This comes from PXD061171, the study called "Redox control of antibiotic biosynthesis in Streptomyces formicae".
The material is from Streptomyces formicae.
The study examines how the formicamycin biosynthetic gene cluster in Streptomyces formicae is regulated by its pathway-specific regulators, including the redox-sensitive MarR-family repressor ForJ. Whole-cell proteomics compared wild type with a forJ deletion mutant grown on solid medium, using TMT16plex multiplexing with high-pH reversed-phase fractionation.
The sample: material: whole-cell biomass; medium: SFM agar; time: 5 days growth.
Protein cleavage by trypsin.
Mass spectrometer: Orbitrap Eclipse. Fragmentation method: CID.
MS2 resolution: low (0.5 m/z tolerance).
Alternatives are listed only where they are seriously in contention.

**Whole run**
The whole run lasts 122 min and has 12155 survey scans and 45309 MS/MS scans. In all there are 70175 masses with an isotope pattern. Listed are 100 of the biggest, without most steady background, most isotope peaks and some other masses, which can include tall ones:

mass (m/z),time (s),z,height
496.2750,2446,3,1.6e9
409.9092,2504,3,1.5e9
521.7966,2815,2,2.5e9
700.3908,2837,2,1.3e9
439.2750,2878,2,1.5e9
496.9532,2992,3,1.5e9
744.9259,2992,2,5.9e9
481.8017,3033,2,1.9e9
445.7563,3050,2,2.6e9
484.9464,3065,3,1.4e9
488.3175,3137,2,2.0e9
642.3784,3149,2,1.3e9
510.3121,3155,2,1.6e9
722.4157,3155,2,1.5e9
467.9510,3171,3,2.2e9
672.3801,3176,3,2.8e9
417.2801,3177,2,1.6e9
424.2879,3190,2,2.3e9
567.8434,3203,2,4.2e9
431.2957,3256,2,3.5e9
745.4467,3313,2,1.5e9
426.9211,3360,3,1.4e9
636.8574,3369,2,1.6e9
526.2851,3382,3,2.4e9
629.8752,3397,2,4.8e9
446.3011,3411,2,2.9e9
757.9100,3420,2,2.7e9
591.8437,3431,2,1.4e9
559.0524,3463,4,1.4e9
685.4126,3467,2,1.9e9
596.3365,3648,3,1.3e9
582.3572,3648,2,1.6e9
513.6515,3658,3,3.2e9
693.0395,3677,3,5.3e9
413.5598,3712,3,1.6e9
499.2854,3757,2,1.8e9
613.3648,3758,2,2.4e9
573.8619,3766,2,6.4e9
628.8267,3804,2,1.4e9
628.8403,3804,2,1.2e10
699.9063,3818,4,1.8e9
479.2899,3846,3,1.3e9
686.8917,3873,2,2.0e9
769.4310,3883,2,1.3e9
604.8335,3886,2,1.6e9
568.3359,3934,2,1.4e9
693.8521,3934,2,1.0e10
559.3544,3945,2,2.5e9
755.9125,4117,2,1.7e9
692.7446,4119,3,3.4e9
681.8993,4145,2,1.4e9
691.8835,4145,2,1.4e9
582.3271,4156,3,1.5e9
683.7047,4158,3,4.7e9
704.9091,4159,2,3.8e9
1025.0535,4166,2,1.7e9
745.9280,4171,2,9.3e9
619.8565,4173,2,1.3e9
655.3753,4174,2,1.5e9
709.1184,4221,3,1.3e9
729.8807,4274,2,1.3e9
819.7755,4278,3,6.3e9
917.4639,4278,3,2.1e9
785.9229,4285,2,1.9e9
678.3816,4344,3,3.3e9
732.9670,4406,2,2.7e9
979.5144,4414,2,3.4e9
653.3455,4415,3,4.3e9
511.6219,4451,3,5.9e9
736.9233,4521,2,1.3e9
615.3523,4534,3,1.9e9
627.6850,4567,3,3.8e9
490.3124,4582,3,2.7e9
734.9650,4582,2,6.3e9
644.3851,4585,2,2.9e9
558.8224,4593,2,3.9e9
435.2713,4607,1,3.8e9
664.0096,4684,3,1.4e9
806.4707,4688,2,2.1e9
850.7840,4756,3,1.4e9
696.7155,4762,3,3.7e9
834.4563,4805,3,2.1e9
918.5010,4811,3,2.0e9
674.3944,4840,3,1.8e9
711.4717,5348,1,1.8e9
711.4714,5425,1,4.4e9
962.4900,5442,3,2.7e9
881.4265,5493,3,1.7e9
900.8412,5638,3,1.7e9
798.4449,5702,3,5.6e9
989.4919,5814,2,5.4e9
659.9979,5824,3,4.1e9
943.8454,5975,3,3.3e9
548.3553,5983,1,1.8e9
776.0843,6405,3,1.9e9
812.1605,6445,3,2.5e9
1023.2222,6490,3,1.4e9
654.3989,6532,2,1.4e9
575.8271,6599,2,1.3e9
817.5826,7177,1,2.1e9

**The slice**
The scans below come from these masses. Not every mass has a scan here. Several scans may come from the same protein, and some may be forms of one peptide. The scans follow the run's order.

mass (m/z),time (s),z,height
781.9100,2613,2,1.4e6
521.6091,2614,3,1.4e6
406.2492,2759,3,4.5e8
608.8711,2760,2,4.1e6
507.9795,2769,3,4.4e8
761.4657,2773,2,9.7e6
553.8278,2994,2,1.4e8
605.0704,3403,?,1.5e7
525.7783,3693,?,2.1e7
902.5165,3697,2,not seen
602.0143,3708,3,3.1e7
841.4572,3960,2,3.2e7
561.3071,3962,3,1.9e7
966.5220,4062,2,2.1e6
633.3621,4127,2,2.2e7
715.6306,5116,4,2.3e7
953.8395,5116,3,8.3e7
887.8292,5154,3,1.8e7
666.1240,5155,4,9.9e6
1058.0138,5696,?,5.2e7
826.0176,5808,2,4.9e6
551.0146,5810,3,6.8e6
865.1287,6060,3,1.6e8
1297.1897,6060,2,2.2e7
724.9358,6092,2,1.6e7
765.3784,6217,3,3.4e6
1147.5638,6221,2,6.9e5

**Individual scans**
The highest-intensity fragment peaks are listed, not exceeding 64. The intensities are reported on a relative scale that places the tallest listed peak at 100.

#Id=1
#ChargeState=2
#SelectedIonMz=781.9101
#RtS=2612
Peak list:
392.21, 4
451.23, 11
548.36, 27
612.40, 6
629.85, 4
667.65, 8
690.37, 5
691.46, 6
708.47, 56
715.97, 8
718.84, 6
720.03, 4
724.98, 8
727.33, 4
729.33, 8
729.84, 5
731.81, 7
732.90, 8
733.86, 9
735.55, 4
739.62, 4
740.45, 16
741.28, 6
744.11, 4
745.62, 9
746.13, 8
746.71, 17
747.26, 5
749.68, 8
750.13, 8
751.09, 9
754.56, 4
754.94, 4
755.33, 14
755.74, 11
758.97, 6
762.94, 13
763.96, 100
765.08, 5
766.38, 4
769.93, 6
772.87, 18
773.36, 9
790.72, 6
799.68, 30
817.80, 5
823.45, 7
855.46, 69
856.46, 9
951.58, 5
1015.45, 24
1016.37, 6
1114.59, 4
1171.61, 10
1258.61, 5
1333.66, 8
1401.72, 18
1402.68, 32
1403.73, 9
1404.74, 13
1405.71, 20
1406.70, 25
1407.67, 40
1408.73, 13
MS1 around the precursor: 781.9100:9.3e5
Peak annotations: [(451.23, "y1 +K[+304.2071]"), (548.36, "y2 +P"), (708.47, "y3 +C[+57.0215]"), (823.45, "y4 +D"), (951.58, "y5 +Q"), (1114.59, "y6 +Y"), (1171.61, "y7 +G"), (392.21, "b1 +[+304.2071]-S"), (612.40, "b3 +GY"), (740.45, "b4 +Q"), (855.46, "b5 +D"), (1015.45, "b6 +C[+57.0215]"), (690.37, "y3-18"), (691.46, "y3-17"), (772.87, "p-18(2+)"), (741.28, "b4 M+1"), (856.46, "b5 M+1"), (1016.37, "b6 M+1")]
Top hit: [+304.2071]-SGYQDC[+57.0215]PK[+304.2071]
Chance of being right: 99%
Source protein: Secreted protein (KY5_3471c, A0A291Q9W5)

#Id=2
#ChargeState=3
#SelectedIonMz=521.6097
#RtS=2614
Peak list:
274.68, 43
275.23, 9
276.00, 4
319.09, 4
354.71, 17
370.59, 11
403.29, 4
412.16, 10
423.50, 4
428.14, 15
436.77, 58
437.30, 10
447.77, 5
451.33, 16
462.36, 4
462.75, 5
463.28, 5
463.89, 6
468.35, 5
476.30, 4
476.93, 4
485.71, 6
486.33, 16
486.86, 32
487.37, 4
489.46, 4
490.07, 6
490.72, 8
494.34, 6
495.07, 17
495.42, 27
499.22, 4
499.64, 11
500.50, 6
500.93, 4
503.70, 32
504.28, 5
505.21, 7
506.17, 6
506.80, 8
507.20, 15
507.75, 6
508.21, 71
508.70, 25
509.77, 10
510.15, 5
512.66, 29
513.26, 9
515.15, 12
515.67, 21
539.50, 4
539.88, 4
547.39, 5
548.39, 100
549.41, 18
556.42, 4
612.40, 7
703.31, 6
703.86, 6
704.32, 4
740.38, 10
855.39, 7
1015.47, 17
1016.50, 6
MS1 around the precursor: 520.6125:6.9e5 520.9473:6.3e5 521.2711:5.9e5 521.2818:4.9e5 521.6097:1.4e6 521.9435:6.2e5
The same neutral mass as scan 1, at another charge and at about the same time. The peaks in common include that scan's b3, b4, b5, b6, y1 and y2.
Peak annotations: [(451.33, "y1 +K[+304.2071]"), (548.39, "y2 +P"), (274.68, "y2(2+)"), (354.71, "y3(2+) +C[+57.0215]"), (412.16, "y4(2+) +D"), (476.30, "y5(2+) +Q"), (612.40, "b3 +[+304.2071]-SGY"), (740.38, "b4 +Q"), (370.59, "b4(2+)"), (855.39, "b5 +D"), (428.14, "b5(2+)"), (1015.47, "b6 +C[+57.0215]"), (508.21, "b6(2+)"), (515.67, "p-18(3+)"), (549.41, "y2 M+1"), (1016.50, "b6 M+1")]
Top hit: [+304.2071]-SGYQDC[+57.0215]PK[+304.2071]
Chance of being right: 99%
Source protein: Secreted protein (KY5_3471c, A0A291Q9W5)

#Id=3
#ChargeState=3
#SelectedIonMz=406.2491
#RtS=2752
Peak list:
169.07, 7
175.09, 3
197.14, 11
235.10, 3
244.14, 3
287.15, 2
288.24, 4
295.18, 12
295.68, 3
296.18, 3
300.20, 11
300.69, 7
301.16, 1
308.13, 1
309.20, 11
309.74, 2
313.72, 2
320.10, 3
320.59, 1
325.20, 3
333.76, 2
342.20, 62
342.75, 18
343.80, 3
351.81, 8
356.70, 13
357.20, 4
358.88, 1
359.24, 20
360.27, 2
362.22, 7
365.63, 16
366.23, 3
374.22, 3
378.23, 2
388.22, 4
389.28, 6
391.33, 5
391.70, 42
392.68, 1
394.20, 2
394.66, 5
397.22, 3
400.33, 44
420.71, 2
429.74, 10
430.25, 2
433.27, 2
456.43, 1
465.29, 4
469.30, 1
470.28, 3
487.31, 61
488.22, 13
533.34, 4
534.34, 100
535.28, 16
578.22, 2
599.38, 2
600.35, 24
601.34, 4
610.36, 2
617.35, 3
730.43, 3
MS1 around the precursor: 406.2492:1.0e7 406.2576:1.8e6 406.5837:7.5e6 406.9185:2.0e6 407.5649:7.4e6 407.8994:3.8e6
Peak annotations: [(175.09, "y1 +R"), (288.24, "y2 +L"), (487.31, "y4 +AQ"), (244.14, "y4(2+)"), (600.35, "y5 +L"), (617.35, "b3 +[+304.2071]-QPS"), (309.20, "b3(2+)"), (730.43, "b4 +L"), (365.63, "b4(2+)"), (599.38, "b3-18"), (356.70, "b4-18(2+)"), (400.33, "p-18(3+)"), (488.22, "y4 M+1"), (601.34, "y5 M+1")]
Top hit: [+304.2071]-QPSLAQLR
Chance of being right: 90%
Alternative assignments: [+304.2071]-QPSLQALR [5%]
Two adjacent residues could be the other way round.
Source protein: Probable hydrogen peroxide-inducible genes activator (J4032_05565, A0ABY3WHX2)

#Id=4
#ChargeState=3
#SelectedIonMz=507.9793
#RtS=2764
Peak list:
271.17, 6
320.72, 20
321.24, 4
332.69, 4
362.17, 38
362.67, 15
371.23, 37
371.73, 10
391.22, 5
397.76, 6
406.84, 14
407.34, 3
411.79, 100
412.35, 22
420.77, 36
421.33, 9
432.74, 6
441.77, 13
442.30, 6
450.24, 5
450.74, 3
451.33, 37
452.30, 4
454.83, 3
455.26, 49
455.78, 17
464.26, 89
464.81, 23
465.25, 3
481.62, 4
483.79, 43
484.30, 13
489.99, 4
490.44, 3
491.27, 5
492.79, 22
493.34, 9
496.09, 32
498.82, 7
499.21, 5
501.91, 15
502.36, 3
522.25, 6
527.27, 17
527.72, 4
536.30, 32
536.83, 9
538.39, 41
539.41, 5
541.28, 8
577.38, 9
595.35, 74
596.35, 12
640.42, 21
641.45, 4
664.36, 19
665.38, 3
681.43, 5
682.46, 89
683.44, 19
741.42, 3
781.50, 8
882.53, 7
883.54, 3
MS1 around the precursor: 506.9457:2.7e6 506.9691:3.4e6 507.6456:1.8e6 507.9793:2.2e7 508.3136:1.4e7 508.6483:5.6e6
Peak annotations: [(451.33, "y1 +K[+304.2071]"), (538.39, "y2 +S"), (595.35, "y3 +G"), (682.46, "y4 +S"), (781.50, "y5 +V"), (391.22, "y5(2+)"), (882.53, "y6 +T"), (441.77, "y6(2+)"), (491.27, "y7(2+) +V"), (442.30, "b1 +[+304.2071]-H"), (541.28, "b2 +V"), (271.17, "b2(2+)"), (640.42, "b3 +V"), (320.72, "b3(2+)"), (741.42, "b4 +T"), (371.23, "b4(2+)"), (420.77, "b5(2+) +V"), (464.26, "b6(2+) +S"), (492.79, "b7(2+) +G"), (536.30, "b8(2+) +S"), (577.38, "y3-18"), (411.79, "b5-18(2+)"), (455.26, "b6-18(2+)"), (483.79, "b7-18(2+)"), (527.27, "b8-18(2+)"), (452.30, "y1 M+1"), (539.41, "y2 M+1"), (596.35, "y3 M+1"), (641.45, "b3 M+1"), (683.44, "y4 M+1"), (883.54, "y6 M+1")]
Top hit: [+304.2071]-HVVTVSGSK[+304.2071]
Chance of being right: 99%
Source protein: Sensory transduction protein RegX3 (KY5_3736c, A0A291QBA7)

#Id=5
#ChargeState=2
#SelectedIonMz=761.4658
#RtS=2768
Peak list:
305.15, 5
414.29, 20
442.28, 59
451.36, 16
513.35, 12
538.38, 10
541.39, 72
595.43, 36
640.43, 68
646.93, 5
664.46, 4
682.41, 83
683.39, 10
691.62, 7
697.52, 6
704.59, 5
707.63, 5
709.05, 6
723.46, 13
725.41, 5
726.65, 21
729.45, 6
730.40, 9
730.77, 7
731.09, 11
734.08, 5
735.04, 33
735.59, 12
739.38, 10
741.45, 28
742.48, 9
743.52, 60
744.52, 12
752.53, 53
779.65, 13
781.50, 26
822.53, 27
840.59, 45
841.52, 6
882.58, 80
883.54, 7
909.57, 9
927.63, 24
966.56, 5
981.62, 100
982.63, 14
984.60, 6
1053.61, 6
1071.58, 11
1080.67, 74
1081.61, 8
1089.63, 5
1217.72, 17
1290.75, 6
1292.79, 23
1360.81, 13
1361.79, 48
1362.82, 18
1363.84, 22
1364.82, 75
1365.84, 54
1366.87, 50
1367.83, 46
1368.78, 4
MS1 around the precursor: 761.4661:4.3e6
Same neutral mass as scan 4, in a different charge state and at about the same time. Recurring here: that scan's b3, b4, y1, y2, y3, y4, y5 and y6.
Peak annotations: [(451.36, "y1 +K[+304.2071]"), (538.38, "y2 +S"), (595.43, "y3 +G"), (682.41, "y4 +S"), (781.50, "y5 +V"), (882.58, "y6 +T"), (981.62, "y7 +V"), (1080.67, "y8 +V"), (442.28, "b1 +[+304.2071]-H"), (541.39, "b2 +V"), (640.43, "b3 +V"), (741.45, "b4 +T"), (840.59, "b5 +V"), (927.63, "b6 +S"), (984.60, "b7 +G"), (1071.58, "b8 +S"), (664.46, "y4-18"), (723.46, "b4-18"), (822.53, "b5-18"), (909.57, "b6-18"), (966.56, "b7-18"), (1053.61, "b8-18"), (414.29, "a1"), (513.35, "a2"), (752.53, "p-18(2+)"), (683.39, "y4 M+1"), (742.48, "b4 M+1"), (841.52, "b5 M+1"), (883.54, "y6 M+1"), (982.63, "y7 M+1"), (1081.61, "y8 M+1")]
Top hit: [+304.2071]-HVVTVSGSK[+304.2071]
Chance of being right: 99%
Source protein: Sensory transduction protein RegX3 (KY5_3736c, A0A291QBA7)

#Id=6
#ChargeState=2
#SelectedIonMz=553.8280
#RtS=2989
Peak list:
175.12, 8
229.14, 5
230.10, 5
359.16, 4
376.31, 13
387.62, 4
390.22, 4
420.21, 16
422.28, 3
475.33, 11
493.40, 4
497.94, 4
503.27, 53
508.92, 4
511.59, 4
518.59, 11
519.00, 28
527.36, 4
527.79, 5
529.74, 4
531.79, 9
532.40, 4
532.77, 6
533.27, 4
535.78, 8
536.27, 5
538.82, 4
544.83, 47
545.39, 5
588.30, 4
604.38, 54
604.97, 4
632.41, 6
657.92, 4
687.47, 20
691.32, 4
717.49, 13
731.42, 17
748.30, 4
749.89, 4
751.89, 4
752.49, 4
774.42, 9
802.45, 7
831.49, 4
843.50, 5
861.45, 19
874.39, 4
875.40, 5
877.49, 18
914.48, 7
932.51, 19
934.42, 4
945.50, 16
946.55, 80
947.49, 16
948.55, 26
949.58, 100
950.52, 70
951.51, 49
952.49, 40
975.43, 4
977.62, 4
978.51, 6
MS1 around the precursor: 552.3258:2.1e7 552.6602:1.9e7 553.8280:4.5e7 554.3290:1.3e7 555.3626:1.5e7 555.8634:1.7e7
Peak annotations: [(175.12, "y1 +R"), (390.22, "y4 +GSA"), (503.27, "y5 +L"), (632.41, "y6 +E"), (731.42, "y7 +V"), (376.31, "b1 +[+304.2071]-A"), (475.33, "b2 +V"), (604.38, "b3 +E"), (717.49, "b4 +L"), (774.42, "b5 +G"), (861.45, "b6 +S"), (932.51, "b7 +A"), (229.14, "y2-17"), (843.50, "b6-18"), (914.48, "b7-18"), (544.83, "p-18(2+)")]
Top hit: [+304.2071]-AVELGSAR
Chance of being right: 99%
Source protein: Transcriptional regulator, GntR family (KY5_0416c, A0A291Q1S3)

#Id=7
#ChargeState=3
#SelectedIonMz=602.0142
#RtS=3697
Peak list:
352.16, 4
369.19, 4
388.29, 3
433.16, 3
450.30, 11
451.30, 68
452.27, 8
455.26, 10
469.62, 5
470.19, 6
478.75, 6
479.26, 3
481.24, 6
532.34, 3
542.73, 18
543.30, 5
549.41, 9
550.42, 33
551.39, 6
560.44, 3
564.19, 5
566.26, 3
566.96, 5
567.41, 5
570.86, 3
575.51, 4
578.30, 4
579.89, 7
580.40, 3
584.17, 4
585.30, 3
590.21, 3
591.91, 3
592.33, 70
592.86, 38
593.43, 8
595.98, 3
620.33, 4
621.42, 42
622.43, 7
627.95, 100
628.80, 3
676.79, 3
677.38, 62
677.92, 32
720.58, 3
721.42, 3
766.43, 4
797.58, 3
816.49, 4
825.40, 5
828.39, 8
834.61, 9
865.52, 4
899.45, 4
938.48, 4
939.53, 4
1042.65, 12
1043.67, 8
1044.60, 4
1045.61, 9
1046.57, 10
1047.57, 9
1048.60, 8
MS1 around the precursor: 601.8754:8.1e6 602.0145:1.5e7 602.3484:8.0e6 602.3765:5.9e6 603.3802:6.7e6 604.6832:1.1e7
Peak annotations: [(451.30, "y1 +K[+304.2071]"), (550.42, "y2 +V"), (621.42, "y3 +A"), (720.58, "y4 +V"), (566.26, "b2 +[+304.2071]-C[+57.0215]T"), (828.39, "b4 +YV"), (899.45, "b5 +A"), (450.30, "b5(2+)"), (542.73, "b7(2+) +GQ"), (592.33, "b8(2+) +V"), (627.95, "b9(2+) +A"), (677.38, "b10(2+) +V"), (452.27, "y1 M+1"), (551.39, "y2 M+1"), (622.43, "y3 M+1")]
Top hit: [+304.2071]-C[+57.0215]TYVAGQVAVK[+304.2071]
Chance of being right: 99%
Source protein: GmrSD restriction endonucleases C-terminal domain-containing protein (KY5_3305c, A0A291QA12)

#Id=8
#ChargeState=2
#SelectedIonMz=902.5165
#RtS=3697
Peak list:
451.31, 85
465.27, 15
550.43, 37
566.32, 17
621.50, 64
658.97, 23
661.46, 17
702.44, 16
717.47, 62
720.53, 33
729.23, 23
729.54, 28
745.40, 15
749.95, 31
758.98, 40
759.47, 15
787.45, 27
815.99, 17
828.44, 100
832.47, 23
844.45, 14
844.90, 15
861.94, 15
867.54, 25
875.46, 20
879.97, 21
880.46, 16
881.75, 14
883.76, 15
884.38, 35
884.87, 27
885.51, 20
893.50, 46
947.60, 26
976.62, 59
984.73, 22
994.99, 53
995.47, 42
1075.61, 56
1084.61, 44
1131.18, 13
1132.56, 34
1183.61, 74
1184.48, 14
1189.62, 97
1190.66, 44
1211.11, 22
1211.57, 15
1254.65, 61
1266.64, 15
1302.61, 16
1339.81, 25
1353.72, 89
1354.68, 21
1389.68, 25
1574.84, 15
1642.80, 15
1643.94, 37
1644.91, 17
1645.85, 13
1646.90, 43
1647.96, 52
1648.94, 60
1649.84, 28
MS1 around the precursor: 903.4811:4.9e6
The same neutral mass as scan 7, in a different charge state and at about the same time. Recurring here: that scan's b2, b4, y1, y2, y3 and y4.
Peak annotations: [(451.31, "y1 +K[+304.2071]"), (550.43, "y2 +V"), (621.50, "y3 +A"), (720.53, "y4 +V"), (976.62, "y7 +AGQ"), (1075.61, "y8 +V"), (1339.81, "y10 +TY"), (465.27, "b1 +[+304.2071]-C[+57.0215]"), (566.32, "b2 +T"), (729.23, "b3 +Y"), (828.44, "b4 +V"), (1084.61, "b7 +AGQ"), (1183.61, "b8 +V"), (1254.65, "b9 +A"), (1353.72, "b10 +V"), (702.44, "y4-18"), (893.50, "p-18(2+)"), (1184.48, "b8 M+1"), (1354.68, "b10 M+1")]
Top hit: [+304.2071]-C[+57.0215]TYVAGQVAVK[+304.2071]
Chance of being right: 98%
Source protein: GmrSD restriction endonucleases C-terminal domain-containing protein (KY5_3305c, A0A291QA12)

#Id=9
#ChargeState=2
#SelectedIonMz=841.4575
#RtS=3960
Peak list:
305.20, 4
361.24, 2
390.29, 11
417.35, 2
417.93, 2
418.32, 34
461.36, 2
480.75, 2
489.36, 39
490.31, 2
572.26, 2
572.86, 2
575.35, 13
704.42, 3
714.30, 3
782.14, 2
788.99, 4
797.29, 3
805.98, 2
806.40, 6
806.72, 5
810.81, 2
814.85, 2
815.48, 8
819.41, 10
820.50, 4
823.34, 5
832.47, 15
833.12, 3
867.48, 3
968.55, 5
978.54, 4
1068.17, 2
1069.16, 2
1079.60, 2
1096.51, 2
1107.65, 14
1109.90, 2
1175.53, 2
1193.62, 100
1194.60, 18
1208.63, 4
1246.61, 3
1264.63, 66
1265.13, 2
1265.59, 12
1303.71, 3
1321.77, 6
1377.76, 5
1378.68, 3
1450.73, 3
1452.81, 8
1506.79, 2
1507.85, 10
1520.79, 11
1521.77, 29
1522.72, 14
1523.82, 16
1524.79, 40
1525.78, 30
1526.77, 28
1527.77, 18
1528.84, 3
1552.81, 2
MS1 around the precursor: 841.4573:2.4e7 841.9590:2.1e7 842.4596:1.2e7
Peak annotations: [(361.24, "y3 +GER"), (575.35, "y5 +TL"), (704.42, "y6 +E"), (867.48, "y7 +Y"), (968.55, "y8 +T"), (1193.62, "y10 +PQ"), (1264.63, "y11 +A"), (418.32, "b1 +[+304.2071]-L"), (489.36, "b2 +A"), (815.48, "b5 +PQT"), (978.54, "b6 +Y"), (1107.65, "b7 +E"), (1208.63, "b8 +T"), (1321.77, "b9 +L"), (1507.85, "b11 +GE"), (1246.61, "y11-18"), (1303.71, "b9-18"), (390.29, "a1"), (461.36, "a2"), (832.47, "p-18(2+)"), (490.31, "b2 M+1"), (1194.60, "y10 M+1")]
Top hit: [+304.2071]-LAPQTYETLGER
Chance of being right: 99%
Source protein: Putative cellulose-binding protein (KY5_3317c, A0A291QA34)

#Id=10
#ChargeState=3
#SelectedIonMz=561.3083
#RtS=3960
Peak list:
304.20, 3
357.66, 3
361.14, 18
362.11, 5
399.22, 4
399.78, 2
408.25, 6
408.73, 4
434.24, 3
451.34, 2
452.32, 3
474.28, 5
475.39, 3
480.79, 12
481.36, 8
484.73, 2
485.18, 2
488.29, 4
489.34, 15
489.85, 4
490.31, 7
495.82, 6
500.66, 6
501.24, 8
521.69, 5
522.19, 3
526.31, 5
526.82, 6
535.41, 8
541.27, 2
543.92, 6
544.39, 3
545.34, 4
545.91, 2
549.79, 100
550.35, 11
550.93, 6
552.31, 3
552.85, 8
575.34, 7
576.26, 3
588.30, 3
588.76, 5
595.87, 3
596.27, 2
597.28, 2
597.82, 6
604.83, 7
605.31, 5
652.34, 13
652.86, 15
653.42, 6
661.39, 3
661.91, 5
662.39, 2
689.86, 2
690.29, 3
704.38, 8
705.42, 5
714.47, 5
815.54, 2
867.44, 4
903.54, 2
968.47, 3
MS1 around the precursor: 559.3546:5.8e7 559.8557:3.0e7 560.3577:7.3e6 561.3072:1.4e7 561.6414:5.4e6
The same neutral mass as scan 9, at another charge and at about the same time. The peaks in common include scan 9's b2, b5, y3, y5, y6, y7 and y8.
Peak annotations: [(304.20, "y2 +ER"), (361.14, "y3 +G"), (474.28, "y4 +L"), (575.34, "y5 +T"), (704.38, "y6 +E"), (867.44, "y7 +Y"), (968.47, "y8 +T"), (489.34, "b2 +[+304.2071]-LA"), (714.47, "b4 +PQ"), (815.54, "b5 +T"), (480.79, "b6-18(2+)"), (652.34, "b9-18(2+)"), (362.11, "y3 M+1"), (576.26, "y5 M+1")]
Top hit: [+304.2071]-LAPQTYETLGER
Chance of being right: 99%
Source protein: Putative cellulose-binding protein (KY5_3317c, A0A291QA34)

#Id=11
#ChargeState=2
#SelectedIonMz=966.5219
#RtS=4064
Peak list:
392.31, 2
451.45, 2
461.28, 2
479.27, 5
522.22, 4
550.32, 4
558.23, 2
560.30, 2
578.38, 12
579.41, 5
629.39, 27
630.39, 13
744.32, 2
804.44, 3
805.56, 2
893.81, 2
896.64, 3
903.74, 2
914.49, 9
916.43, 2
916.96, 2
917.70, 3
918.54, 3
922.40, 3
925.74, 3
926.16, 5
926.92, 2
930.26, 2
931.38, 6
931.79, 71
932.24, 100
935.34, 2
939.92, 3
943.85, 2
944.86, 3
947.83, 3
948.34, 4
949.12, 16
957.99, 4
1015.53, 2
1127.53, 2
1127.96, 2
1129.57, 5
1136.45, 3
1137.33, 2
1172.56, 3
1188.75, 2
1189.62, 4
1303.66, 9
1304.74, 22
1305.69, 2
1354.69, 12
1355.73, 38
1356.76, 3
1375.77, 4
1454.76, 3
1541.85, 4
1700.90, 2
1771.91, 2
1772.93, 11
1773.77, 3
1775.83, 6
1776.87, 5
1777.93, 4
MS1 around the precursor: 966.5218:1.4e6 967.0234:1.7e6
Peak annotations: [(558.23, "y6"), (629.39, "y7 +A"), (914.49, "y10 +GID"), (1015.53, "y11 +T"), (1354.69, "y14 +PEL"), (392.31, "b1 +[+304.2071]-S"), (479.27, "b2 +S"), (578.38, "b3 +V"), (804.44, "b5 +PE"), (1188.75, "b9"), (1303.66, "b10 +D"), (560.30, "b3-18"), (1454.76, "b12-17"), (1541.85, "b13-17"), (550.32, "a3"), (579.41, "b3 M+1"), (630.39, "y7 M+1")]
Top hit: [+304.2071]-SSVPELTGIDAPSGAAR
Chance of being right: 99%
Source protein: Transcriptional regulator, GntR family (KY5_0416c, A0A291Q1S3)

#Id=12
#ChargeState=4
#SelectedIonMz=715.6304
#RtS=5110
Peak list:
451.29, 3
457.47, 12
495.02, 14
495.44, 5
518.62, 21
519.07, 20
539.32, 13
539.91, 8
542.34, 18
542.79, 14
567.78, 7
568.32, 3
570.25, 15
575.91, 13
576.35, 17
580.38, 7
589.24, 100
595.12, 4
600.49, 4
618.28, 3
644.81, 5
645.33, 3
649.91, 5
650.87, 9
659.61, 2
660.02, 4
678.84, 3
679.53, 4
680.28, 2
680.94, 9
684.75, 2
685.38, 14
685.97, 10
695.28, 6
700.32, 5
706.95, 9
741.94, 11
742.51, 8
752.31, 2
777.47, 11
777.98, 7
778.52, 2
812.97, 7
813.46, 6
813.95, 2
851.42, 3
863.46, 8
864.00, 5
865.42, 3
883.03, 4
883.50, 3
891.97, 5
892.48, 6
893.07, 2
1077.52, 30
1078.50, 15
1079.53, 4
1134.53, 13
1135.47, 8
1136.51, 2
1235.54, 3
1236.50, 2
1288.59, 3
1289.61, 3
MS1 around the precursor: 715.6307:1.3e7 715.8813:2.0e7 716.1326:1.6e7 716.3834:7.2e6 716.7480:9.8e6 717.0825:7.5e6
Peak annotations: [(451.29, "y3 +FER"), (580.38, "y4 +E"), (695.28, "y5 +D"), (865.42, "y7 +GL"), (1077.52, "y9 +PD"), (539.32, "y9(2+)"), (1134.53, "y10 +G"), (567.78, "y10(2+)"), (1235.54, "y11 +T"), (618.28, "y11(2+)"), (685.38, "b7(2+)"), (741.94, "b8(2+) +I"), (777.47, "b9(2+) +A"), (812.97, "b10(2+) +A"), (863.46, "b11(2+) +T"), (891.97, "b12(2+) +G"), (1078.50, "y9 M+1"), (1135.47, "y10 M+1"), (1236.50, "y11 M+1")]
Top hit: [+304.2071]-K[+304.2071]EGFEVAIAATGPDGLDEFER
Chance of being right: 99%
Source protein: Sensory transduction protein RegX3 (KY5_3736c, A0A291QBA7)

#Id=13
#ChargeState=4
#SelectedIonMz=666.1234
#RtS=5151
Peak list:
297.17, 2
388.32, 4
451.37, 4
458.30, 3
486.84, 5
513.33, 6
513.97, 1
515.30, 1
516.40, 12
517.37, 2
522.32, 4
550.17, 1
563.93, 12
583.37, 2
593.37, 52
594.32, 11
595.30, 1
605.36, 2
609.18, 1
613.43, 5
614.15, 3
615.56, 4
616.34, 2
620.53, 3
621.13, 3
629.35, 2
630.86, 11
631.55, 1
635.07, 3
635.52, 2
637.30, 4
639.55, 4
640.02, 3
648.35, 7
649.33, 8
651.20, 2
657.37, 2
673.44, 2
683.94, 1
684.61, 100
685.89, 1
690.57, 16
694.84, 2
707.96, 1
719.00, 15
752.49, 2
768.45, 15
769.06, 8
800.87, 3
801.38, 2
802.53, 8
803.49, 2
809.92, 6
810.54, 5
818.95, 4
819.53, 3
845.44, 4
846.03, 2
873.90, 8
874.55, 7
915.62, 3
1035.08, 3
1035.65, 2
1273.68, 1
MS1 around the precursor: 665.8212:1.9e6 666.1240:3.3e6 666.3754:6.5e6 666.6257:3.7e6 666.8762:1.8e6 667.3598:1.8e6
Peak annotations: [(593.37, "y5"), (613.43, "y8(2+) +VTK[+304.2071]"), (752.49, "y10(2+) +DY"), (845.44, "y12(2+) +AD"), (873.90, "y13(2+) +G"), (673.44, "b4"), (802.53, "b5 +E"), (915.62, "b6 +I"), (1273.68, "b10"), (637.30, "b10(2+)"), (719.00, "b11(2+) +Y"), (768.45, "b12(2+) +V"), (818.95, "b13(2+) +T"), (1035.08, "b14(2+) +K[+304.2071]"), (563.93, "y7(2+) or y12(3+)"), (594.32, "y5 M+1"), (803.49, "b5 M+1")]
Top hit: [+304.2071]-VVGLEIGADDYVTK[+304.2071]PFSSR
Chance of being right: 99%
Source protein: Sensory transduction protein RegX3 (KY5_3736c, A0A291QBA7)

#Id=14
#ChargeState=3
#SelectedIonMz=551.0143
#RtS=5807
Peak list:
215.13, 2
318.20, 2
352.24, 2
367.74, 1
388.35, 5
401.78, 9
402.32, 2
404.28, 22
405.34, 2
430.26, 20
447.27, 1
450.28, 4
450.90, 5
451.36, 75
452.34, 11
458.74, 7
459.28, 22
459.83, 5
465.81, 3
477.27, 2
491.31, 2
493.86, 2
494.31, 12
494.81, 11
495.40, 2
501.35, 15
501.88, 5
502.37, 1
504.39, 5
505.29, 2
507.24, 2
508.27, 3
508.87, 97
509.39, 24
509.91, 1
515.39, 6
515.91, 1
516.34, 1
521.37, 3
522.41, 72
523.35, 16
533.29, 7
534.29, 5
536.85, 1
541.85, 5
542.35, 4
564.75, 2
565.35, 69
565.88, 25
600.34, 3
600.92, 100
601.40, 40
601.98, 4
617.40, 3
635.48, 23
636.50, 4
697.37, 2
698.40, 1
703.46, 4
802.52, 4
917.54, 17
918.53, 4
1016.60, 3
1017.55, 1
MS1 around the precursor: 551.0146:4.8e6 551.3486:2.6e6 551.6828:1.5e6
Peak annotations: [(451.36, "y1 +K[+304.2071]"), (522.41, "y2 +A"), (635.48, "y3 +L"), (404.28, "b1 +[+304.2071]-V"), (703.46, "b4 +DAL"), (802.52, "b5 +V"), (401.78, "b5(2+)"), (917.54, "b6 +D"), (459.28, "b6(2+)"), (1016.60, "b7 +V"), (508.87, "b7(2+)"), (565.35, "b8(2+) +L"), (600.92, "b9(2+) +A"), (504.39, "y2-18"), (617.40, "y3-18"), (465.81, "y6-18(2+)"), (501.35, "b2-18"), (450.28, "b6-18(2+)"), (405.34, "b1 M+1"), (452.34, "y1 M+1"), (505.29, "y2-18 M+1"), (523.35, "y2 M+1"), (636.50, "y3 M+1"), (918.53, "b6 M+1"), (1017.55, "b7 M+1")]
Top hit: [+304.2071]-VDALVDVLAK[+304.2071]
Chance of being right: 99%
Source protein: Glutamate 5-kinase (proB, A0A291Q8B1)

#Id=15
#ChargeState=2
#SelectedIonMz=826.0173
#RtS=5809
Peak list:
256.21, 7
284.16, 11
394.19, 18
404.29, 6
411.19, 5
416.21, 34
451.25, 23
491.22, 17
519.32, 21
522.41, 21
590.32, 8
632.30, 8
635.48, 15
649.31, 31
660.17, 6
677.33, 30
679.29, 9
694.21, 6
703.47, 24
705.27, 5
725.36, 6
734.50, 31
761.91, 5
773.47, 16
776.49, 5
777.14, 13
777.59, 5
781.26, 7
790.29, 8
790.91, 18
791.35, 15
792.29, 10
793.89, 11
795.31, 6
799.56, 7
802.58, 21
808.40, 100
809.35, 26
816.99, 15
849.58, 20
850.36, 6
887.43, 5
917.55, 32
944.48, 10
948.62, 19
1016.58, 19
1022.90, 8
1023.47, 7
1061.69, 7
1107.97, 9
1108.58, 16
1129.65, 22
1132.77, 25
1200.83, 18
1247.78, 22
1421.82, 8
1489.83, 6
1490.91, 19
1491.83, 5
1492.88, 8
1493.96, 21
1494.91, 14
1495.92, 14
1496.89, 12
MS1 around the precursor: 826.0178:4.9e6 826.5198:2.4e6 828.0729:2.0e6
Same neutral mass as scan 14, in a different charge state and at about the same time. Shared peaks include that scan's b1, b4, b5, b6, b7, y1, y2 and y3.
Peak annotations: [(451.25, "y1 +K[+304.2071]"), (522.41, "y2 +A"), (635.48, "y3 +L"), (734.50, "y4 +V"), (849.58, "y5 +D"), (948.62, "y6 +V"), (1061.69, "y7 +L"), (1132.77, "y8 +A"), (1247.78, "y9 +D"), (404.29, "b1 +[+304.2071]-V"), (519.32, "b2 +D"), (590.32, "b3 +A"), (703.47, "b4 +L"), (802.58, "b5 +V"), (917.55, "b6 +D"), (1016.58, "b7 +V"), (1129.65, "b8 +L"), (1200.83, "b9 +A"), (416.21, "y5-18(2+)"), (491.22, "a2"), (816.99, "p-18(2+)")]
Top hit: [+304.2071]-VDALVDVLAK[+304.2071]
Chance of being right: 99%
Source protein: Glutamate 5-kinase (proB, A0A291Q8B1)

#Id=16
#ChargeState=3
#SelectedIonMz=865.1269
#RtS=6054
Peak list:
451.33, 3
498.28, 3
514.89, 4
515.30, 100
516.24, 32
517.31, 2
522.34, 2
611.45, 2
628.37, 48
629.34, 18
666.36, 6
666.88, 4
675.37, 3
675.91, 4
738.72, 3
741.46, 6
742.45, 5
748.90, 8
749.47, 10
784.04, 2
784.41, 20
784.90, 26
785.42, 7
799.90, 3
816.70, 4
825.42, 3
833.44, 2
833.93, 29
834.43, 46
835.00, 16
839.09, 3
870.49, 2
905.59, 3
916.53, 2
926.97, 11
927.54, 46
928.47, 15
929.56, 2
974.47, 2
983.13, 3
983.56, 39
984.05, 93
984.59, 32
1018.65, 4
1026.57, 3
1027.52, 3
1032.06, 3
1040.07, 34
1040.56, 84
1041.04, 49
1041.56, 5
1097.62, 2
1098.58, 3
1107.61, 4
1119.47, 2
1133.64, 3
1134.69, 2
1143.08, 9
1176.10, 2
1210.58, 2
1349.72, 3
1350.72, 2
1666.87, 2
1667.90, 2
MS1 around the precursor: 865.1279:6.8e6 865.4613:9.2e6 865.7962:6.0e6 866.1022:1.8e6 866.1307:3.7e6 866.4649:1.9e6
Peak annotations: [(515.30, "y4"), (628.37, "y5 +L"), (741.46, "y6 +I"), (870.49, "y7 +E"), (927.54, "y8 +G"), (1026.57, "y9 +V"), (1097.62, "y10 +A"), (905.59, "b6"), (1018.65, "b7 +L"), (1133.64, "b8 +D"), (1349.72, "b10 +SE"), (675.37, "b10(2+)"), (748.90, "b11(2+) +F"), (784.90, "b12(2+) +A"), (1666.87, "b13 +V"), (833.93, "b13(2+)"), (926.97, "b15(2+) +GE"), (983.56, "b16(2+) +I"), (1040.07, "b17(2+) +L"), (498.28, "y4-17"), (666.36, "b10-18(2+)"), (516.24, "y4 M+1"), (629.34, "y5 M+1"), (928.47, "y8 M+1"), (1134.69, "b8 M+1"), (1350.72, "b10 M+1"), (1667.90, "b13 M+1")]
Top hit: [+304.2071]-TVLSEALDSEFAVGEILPNER
Chance of being right: 99%
Source protein: Transcriptional regulator, GntR family (KY5_0416c, A0A291Q1S3)

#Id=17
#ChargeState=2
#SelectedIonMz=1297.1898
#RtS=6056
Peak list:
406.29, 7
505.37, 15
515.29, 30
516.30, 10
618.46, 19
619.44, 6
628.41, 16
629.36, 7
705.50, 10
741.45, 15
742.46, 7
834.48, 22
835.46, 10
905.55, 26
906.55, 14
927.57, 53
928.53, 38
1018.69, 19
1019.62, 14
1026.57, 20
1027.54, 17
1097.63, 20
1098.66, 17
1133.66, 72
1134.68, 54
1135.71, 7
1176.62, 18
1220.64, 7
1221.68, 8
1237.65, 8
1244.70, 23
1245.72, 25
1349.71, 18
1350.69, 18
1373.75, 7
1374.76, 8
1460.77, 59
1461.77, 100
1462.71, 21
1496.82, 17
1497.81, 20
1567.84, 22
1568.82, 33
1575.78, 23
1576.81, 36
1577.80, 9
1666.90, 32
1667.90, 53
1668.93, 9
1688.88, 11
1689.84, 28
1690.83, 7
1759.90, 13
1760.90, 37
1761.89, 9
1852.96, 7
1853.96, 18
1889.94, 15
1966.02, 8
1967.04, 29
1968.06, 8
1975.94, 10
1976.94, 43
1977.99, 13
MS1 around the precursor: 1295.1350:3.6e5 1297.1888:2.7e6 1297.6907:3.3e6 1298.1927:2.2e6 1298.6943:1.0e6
Same neutral mass as scan 16, in a different charge state and at about the same time. The peaks in common include that scan's b10, b13, y4, y5, y6, y8, y9 and y10.
Peak annotations: [(515.29, "y4"), (628.41, "y5 +L"), (741.45, "y6 +I"), (927.57, "y8 +GE"), (1026.57, "y9 +V"), (1097.63, "y10 +A"), (1244.70, "y11 +F"), (1373.75, "y12 +E"), (1460.77, "y13 +S"), (1575.78, "y14 +D"), (1688.88, "y15 +L"), (1759.90, "y16 +A"), (1975.94, "y18 +SE"), (406.29, "b1 +[+304.2071]-T"), (505.37, "b2 +V"), (618.46, "b3 +L"), (705.50, "b4 +S"), (834.48, "b5 +E"), (905.55, "b6 +A"), (1018.69, "b7 +L"), (1133.66, "b8 +D"), (1220.64, "b9 +S"), (1349.71, "b10 +E"), (1496.82, "b11 +F"), (1567.84, "b12 +A"), (1666.90, "b13 +V"), (1852.96, "b15 +GE"), (1966.02, "b16 +I"), (516.30, "y4 M+1"), (619.44, "b3 M+1"), (629.36, "y5 M+1"), (742.46, "y6 M+1"), (835.46, "b5 M+1"), (906.55, "b6 M+1"), (928.53, "y8 M+1"), (1019.62, "b7 M+1"), (1098.66, "y10 M+1"), (1134.68, "b8 M+1"), (1350.69, "b10 M+1"), (1497.81, "b11 M+1")]
Top hit: [+304.2071]-TVLSEALDSEFAVGEILPNER
Chance of being right: 99%
Source protein: Transcriptional regulator, GntR family (KY5_0416c, A0A291Q1S3)

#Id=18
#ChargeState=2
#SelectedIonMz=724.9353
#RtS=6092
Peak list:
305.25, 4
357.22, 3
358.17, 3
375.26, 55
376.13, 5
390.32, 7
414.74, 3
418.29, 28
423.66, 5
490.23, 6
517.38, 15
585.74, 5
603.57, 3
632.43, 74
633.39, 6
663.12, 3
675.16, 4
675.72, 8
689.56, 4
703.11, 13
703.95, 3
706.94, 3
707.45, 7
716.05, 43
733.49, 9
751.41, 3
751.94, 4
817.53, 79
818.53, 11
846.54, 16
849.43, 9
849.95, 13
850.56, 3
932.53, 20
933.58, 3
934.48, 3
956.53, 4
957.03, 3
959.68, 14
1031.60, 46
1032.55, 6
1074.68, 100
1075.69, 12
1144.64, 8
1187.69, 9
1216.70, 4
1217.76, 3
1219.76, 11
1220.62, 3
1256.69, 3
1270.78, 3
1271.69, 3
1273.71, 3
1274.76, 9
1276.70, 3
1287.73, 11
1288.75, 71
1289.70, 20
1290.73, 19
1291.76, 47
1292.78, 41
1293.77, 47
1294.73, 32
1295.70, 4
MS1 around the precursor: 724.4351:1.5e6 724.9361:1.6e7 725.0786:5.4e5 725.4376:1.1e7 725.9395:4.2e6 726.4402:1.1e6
Peak annotations: [(375.26, "y3 +LSR"), (490.23, "y4 +D"), (817.53, "y7 +TLL"), (932.53, "y8 +D"), (1031.60, "y9 +V"), (418.29, "b1 +[+304.2071]-L"), (517.38, "b2 +V"), (632.43, "b3 +D"), (733.49, "b4 +T"), (846.54, "b5 +L"), (959.68, "b6 +L"), (1074.68, "b7 +D"), (1187.69, "b8 +L"), (1274.76, "b9 +S"), (357.22, "y3-18"), (358.17, "y3-17"), (1256.69, "b9-18"), (390.32, "a1"), (716.05, "p-18(2+)"), (376.13, "y3 M+1"), (633.39, "b3 M+1"), (818.53, "y7 M+1"), (933.58, "y8 M+1"), (1032.55, "y9 M+1"), (1075.69, "b7 M+1")]
Top hit: [+304.2071]-LVDTLLDLSR
Chance of being right: 99%
Source protein: histidine kinase (KY5_5414c, A0A291QFP6)

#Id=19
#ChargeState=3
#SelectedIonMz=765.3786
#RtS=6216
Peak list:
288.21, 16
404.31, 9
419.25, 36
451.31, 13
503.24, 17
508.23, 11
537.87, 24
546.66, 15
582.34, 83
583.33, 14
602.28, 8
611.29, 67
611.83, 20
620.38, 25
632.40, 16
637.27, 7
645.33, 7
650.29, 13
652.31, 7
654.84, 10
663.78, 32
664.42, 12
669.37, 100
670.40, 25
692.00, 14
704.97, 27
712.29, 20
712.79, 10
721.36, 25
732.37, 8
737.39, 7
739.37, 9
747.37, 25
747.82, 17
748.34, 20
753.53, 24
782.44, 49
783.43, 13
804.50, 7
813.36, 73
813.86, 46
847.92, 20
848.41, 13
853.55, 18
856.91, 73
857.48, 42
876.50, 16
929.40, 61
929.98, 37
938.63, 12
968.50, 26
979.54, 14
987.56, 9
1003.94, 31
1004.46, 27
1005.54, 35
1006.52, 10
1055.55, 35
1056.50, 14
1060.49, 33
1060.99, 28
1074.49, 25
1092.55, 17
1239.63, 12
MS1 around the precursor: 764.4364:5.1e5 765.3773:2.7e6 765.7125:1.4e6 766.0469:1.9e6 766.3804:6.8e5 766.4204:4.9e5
Peak annotations: [(288.21, "y2 +LR"), (419.25, "y3 +M"), (582.34, "y4 +Y"), (669.37, "y5 +S"), (782.44, "y6 +L"), (853.55, "y7 +A"), (968.50, "y8 +D"), (1055.55, "y9 +S"), (602.28, "y10(2+) +F"), (645.33, "y11(2+) +S"), (404.31, "b1 +[+304.2071]-V"), (632.40, "b3 +VE"), (747.37, "b4 +D"), (876.50, "b5 +E"), (1005.54, "b6 +E"), (1092.55, "b7 +S"), (1239.63, "b8 +F"), (620.38, "b8(2+)"), (663.78, "b9(2+) +S"), (721.36, "b10(2+) +D"), (813.36, "b12(2+) +AL"), (856.91, "b13(2+) +S"), (938.63, "b14(2+) +Y"), (1003.94, "b15(2+) +M"), (1060.49, "b16(2+) +L"), (652.31, "y5-17"), (637.27, "y11-17(2+)"), (987.56, "b6-18"), (1074.49, "b7-18"), (611.29, "b8-18(2+)"), (654.84, "b9-18(2+)"), (747.82, "b11-18(2+)"), (804.50, "b12-18(2+)"), (847.92, "b13-18(2+)"), (929.40, "b14-18(2+)"), (503.24, "b2 or b6(2+)"), (583.33, "y4 M+1"), (670.40, "y5 M+1"), (783.43, "y6 M+1"), (1006.52, "b6 M+1"), (1056.50, "y9 M+1")]
Top hit: [+304.2071]-VVEDEESFSDALSYMLR
Chance of being right: 99%
Source protein: Sensory transduction protein RegX3 (KY5_3736c, A0A291QBA7)

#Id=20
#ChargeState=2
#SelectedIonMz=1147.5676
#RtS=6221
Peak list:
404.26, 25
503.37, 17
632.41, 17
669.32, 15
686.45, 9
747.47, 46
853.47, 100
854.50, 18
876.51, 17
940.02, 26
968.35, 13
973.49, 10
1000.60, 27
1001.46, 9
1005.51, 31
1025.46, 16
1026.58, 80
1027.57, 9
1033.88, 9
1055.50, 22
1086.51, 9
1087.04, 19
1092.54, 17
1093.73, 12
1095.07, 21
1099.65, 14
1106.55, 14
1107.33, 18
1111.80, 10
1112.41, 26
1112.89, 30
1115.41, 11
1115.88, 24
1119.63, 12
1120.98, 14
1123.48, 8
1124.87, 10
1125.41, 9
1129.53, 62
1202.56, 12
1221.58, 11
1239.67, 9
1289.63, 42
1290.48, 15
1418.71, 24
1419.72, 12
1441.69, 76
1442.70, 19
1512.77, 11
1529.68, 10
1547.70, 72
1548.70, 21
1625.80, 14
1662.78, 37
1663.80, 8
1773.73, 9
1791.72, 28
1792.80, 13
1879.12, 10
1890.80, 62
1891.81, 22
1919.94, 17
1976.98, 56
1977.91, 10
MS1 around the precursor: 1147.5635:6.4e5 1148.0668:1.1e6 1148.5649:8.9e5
Same neutral mass as scan 19, in a different charge state and at about the same time. The peaks in common include scan 19's b5, b6, b7, b8, y5, y7, y8 and y9.
Peak annotations: [(669.32, "y5"), (853.47, "y7 +AL"), (968.35, "y8 +D"), (1055.50, "y9 +S"), (1202.56, "y10 +F"), (1289.63, "y11 +S"), (1418.71, "y12 +E"), (1547.70, "y13 +E"), (1662.78, "y14 +D"), (1791.72, "y15 +E"), (1890.80, "y16 +V"), (404.26, "b1 +[+304.2071]-V"), (503.37, "b2 +V"), (632.41, "b3 +E"), (747.47, "b4 +D"), (876.51, "b5 +E"), (1005.51, "b6 +E"), (1092.54, "b7 +S"), (1239.67, "b8 +F"), (1441.69, "b10 +SD"), (1512.77, "b11 +A"), (1625.80, "b12 +L"), (1529.68, "y13-18"), (1773.73, "y15-18"), (1221.58, "b8-18"), (854.50, "y7 M+1"), (1093.73, "b7 M+1"), (1290.48, "y11 M+1"), (1419.72, "y12 M+1"), (1442.70, "b10 M+1"), (1548.70, "y13 M+1"), (1663.80, "y14 M+1"), (1792.80, "y15 M+1"), (1891.81, "y16 M+1")]
Top hit: [+304.2071]-VVEDEESFSDALSYMLR
Chance of being right: 99%
Source protein: Sensory transduction protein RegX3 (KY5_3736c, A0A291QBA7)

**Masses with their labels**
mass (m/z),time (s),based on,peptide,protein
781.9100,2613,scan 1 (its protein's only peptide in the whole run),[+304.2071]-SGYQDC[+57.0215]PK[+304.2071],Secreted protein (A0A291Q9W5) (rests on one peptide)
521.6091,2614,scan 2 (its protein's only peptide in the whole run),[+304.2071]-SGYQDC[+57.0215]PK[+304.2071],Secreted protein (A0A291Q9W5) (rests on one peptide)
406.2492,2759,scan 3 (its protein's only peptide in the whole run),[+304.2071]-QPSLAQLR,Probable hydrogen peroxide-inducible genes activator (A0ABY3WHX2) (rests on one peptide)
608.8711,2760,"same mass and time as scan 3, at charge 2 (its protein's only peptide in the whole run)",[+304.2071]-QPSLAQLR,Probable hydrogen peroxide-inducible genes activator (A0ABY3WHX2) (rests on one peptide)
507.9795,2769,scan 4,[+304.2071]-HVVTVSGSK[+304.2071],Sensory transduction protein RegX3 (A0A291QBA7)
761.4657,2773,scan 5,[+304.2071]-HVVTVSGSK[+304.2071],Sensory transduction protein RegX3 (A0A291QBA7)
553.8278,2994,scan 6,[+304.2071]-AVELGSAR,"Transcriptional regulator, GntR family (A0A291Q1S3)"
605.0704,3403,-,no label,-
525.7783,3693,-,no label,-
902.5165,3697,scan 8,[+304.2071]-C[+57.0215]TYVAGQVAVK[+304.2071],GmrSD restriction endonucleases C-terminal domain-containing protein (A0A291QA12)
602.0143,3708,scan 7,[+304.2071]-C[+57.0215]TYVAGQVAVK[+304.2071],GmrSD restriction endonucleases C-terminal domain-containing protein (A0A291QA12)
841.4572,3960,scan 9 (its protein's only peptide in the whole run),[+304.2071]-LAPQTYETLGER,Putative cellulose-binding protein (A0A291QA34) (rests on one peptide)
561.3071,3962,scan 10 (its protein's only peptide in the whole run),[+304.2071]-LAPQTYETLGER,Putative cellulose-binding protein (A0A291QA34) (rests on one peptide)
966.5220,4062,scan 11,[+304.2071]-SSVPELTGIDAPSGAAR,"Transcriptional regulator, GntR family (A0A291Q1S3)"
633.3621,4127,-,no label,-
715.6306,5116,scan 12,[+304.2071]-K[+304.2071]EGFEVAIAATGPDGLDEFER,Sensory transduction protein RegX3 (A0A291QBA7)
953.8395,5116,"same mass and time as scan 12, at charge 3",[+304.2071]-K[+304.2071]EGFEVAIAATGPDGLDEFER,Sensory transduction protein RegX3 (A0A291QBA7)
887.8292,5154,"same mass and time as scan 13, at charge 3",[+304.2071]-VVGLEIGADDYVTK[+304.2071]PFSSR,Sensory transduction protein RegX3 (A0A291QBA7)
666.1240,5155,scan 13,[+304.2071]-VVGLEIGADDYVTK[+304.2071]PFSSR,Sensory transduction protein RegX3 (A0A291QBA7)
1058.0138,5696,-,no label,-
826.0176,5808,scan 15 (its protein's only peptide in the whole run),[+304.2071]-VDALVDVLAK[+304.2071],proB (rests on one peptide)
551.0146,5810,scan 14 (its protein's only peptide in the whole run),[+304.2071]-VDALVDVLAK[+304.2071],proB (rests on one peptide)
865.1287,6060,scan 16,[+304.2071]-TVLSEALDSEFAVGEILPNER,"Transcriptional regulator, GntR family (A0A291Q1S3)"
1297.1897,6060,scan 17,[+304.2071]-TVLSEALDSEFAVGEILPNER,"Transcriptional regulator, GntR family (A0A291Q1S3)"
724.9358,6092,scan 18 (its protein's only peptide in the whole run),[+304.2071]-LVDTLLDLSR,histidine kinase (A0A291QFP6) (rests on one peptide)
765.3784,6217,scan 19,[+304.2071]-VVEDEESFSDALSYMLR,Sensory transduction protein RegX3 (A0A291QBA7)
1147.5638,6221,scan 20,[+304.2071]-VVEDEESFSDALSYMLR,Sensory transduction protein RegX3 (A0A291QBA7)

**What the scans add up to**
- Scans 4, 5, 12, 13, 19 and 20: 4 peptides of Sensory transduction protein RegX3 (KY5_3736c, A0A291QBA7). These scans cover residues 6-43, 88-106 and 142-150 of its 226 residues.
- Scans 6, 11, 16 and 17: 3 peptides of Transcriptional regulator, GntR family (KY5_0416c, A0A291Q1S3). These scans cover residues 19-39, 149-165 and 184-191 of its 253 residues.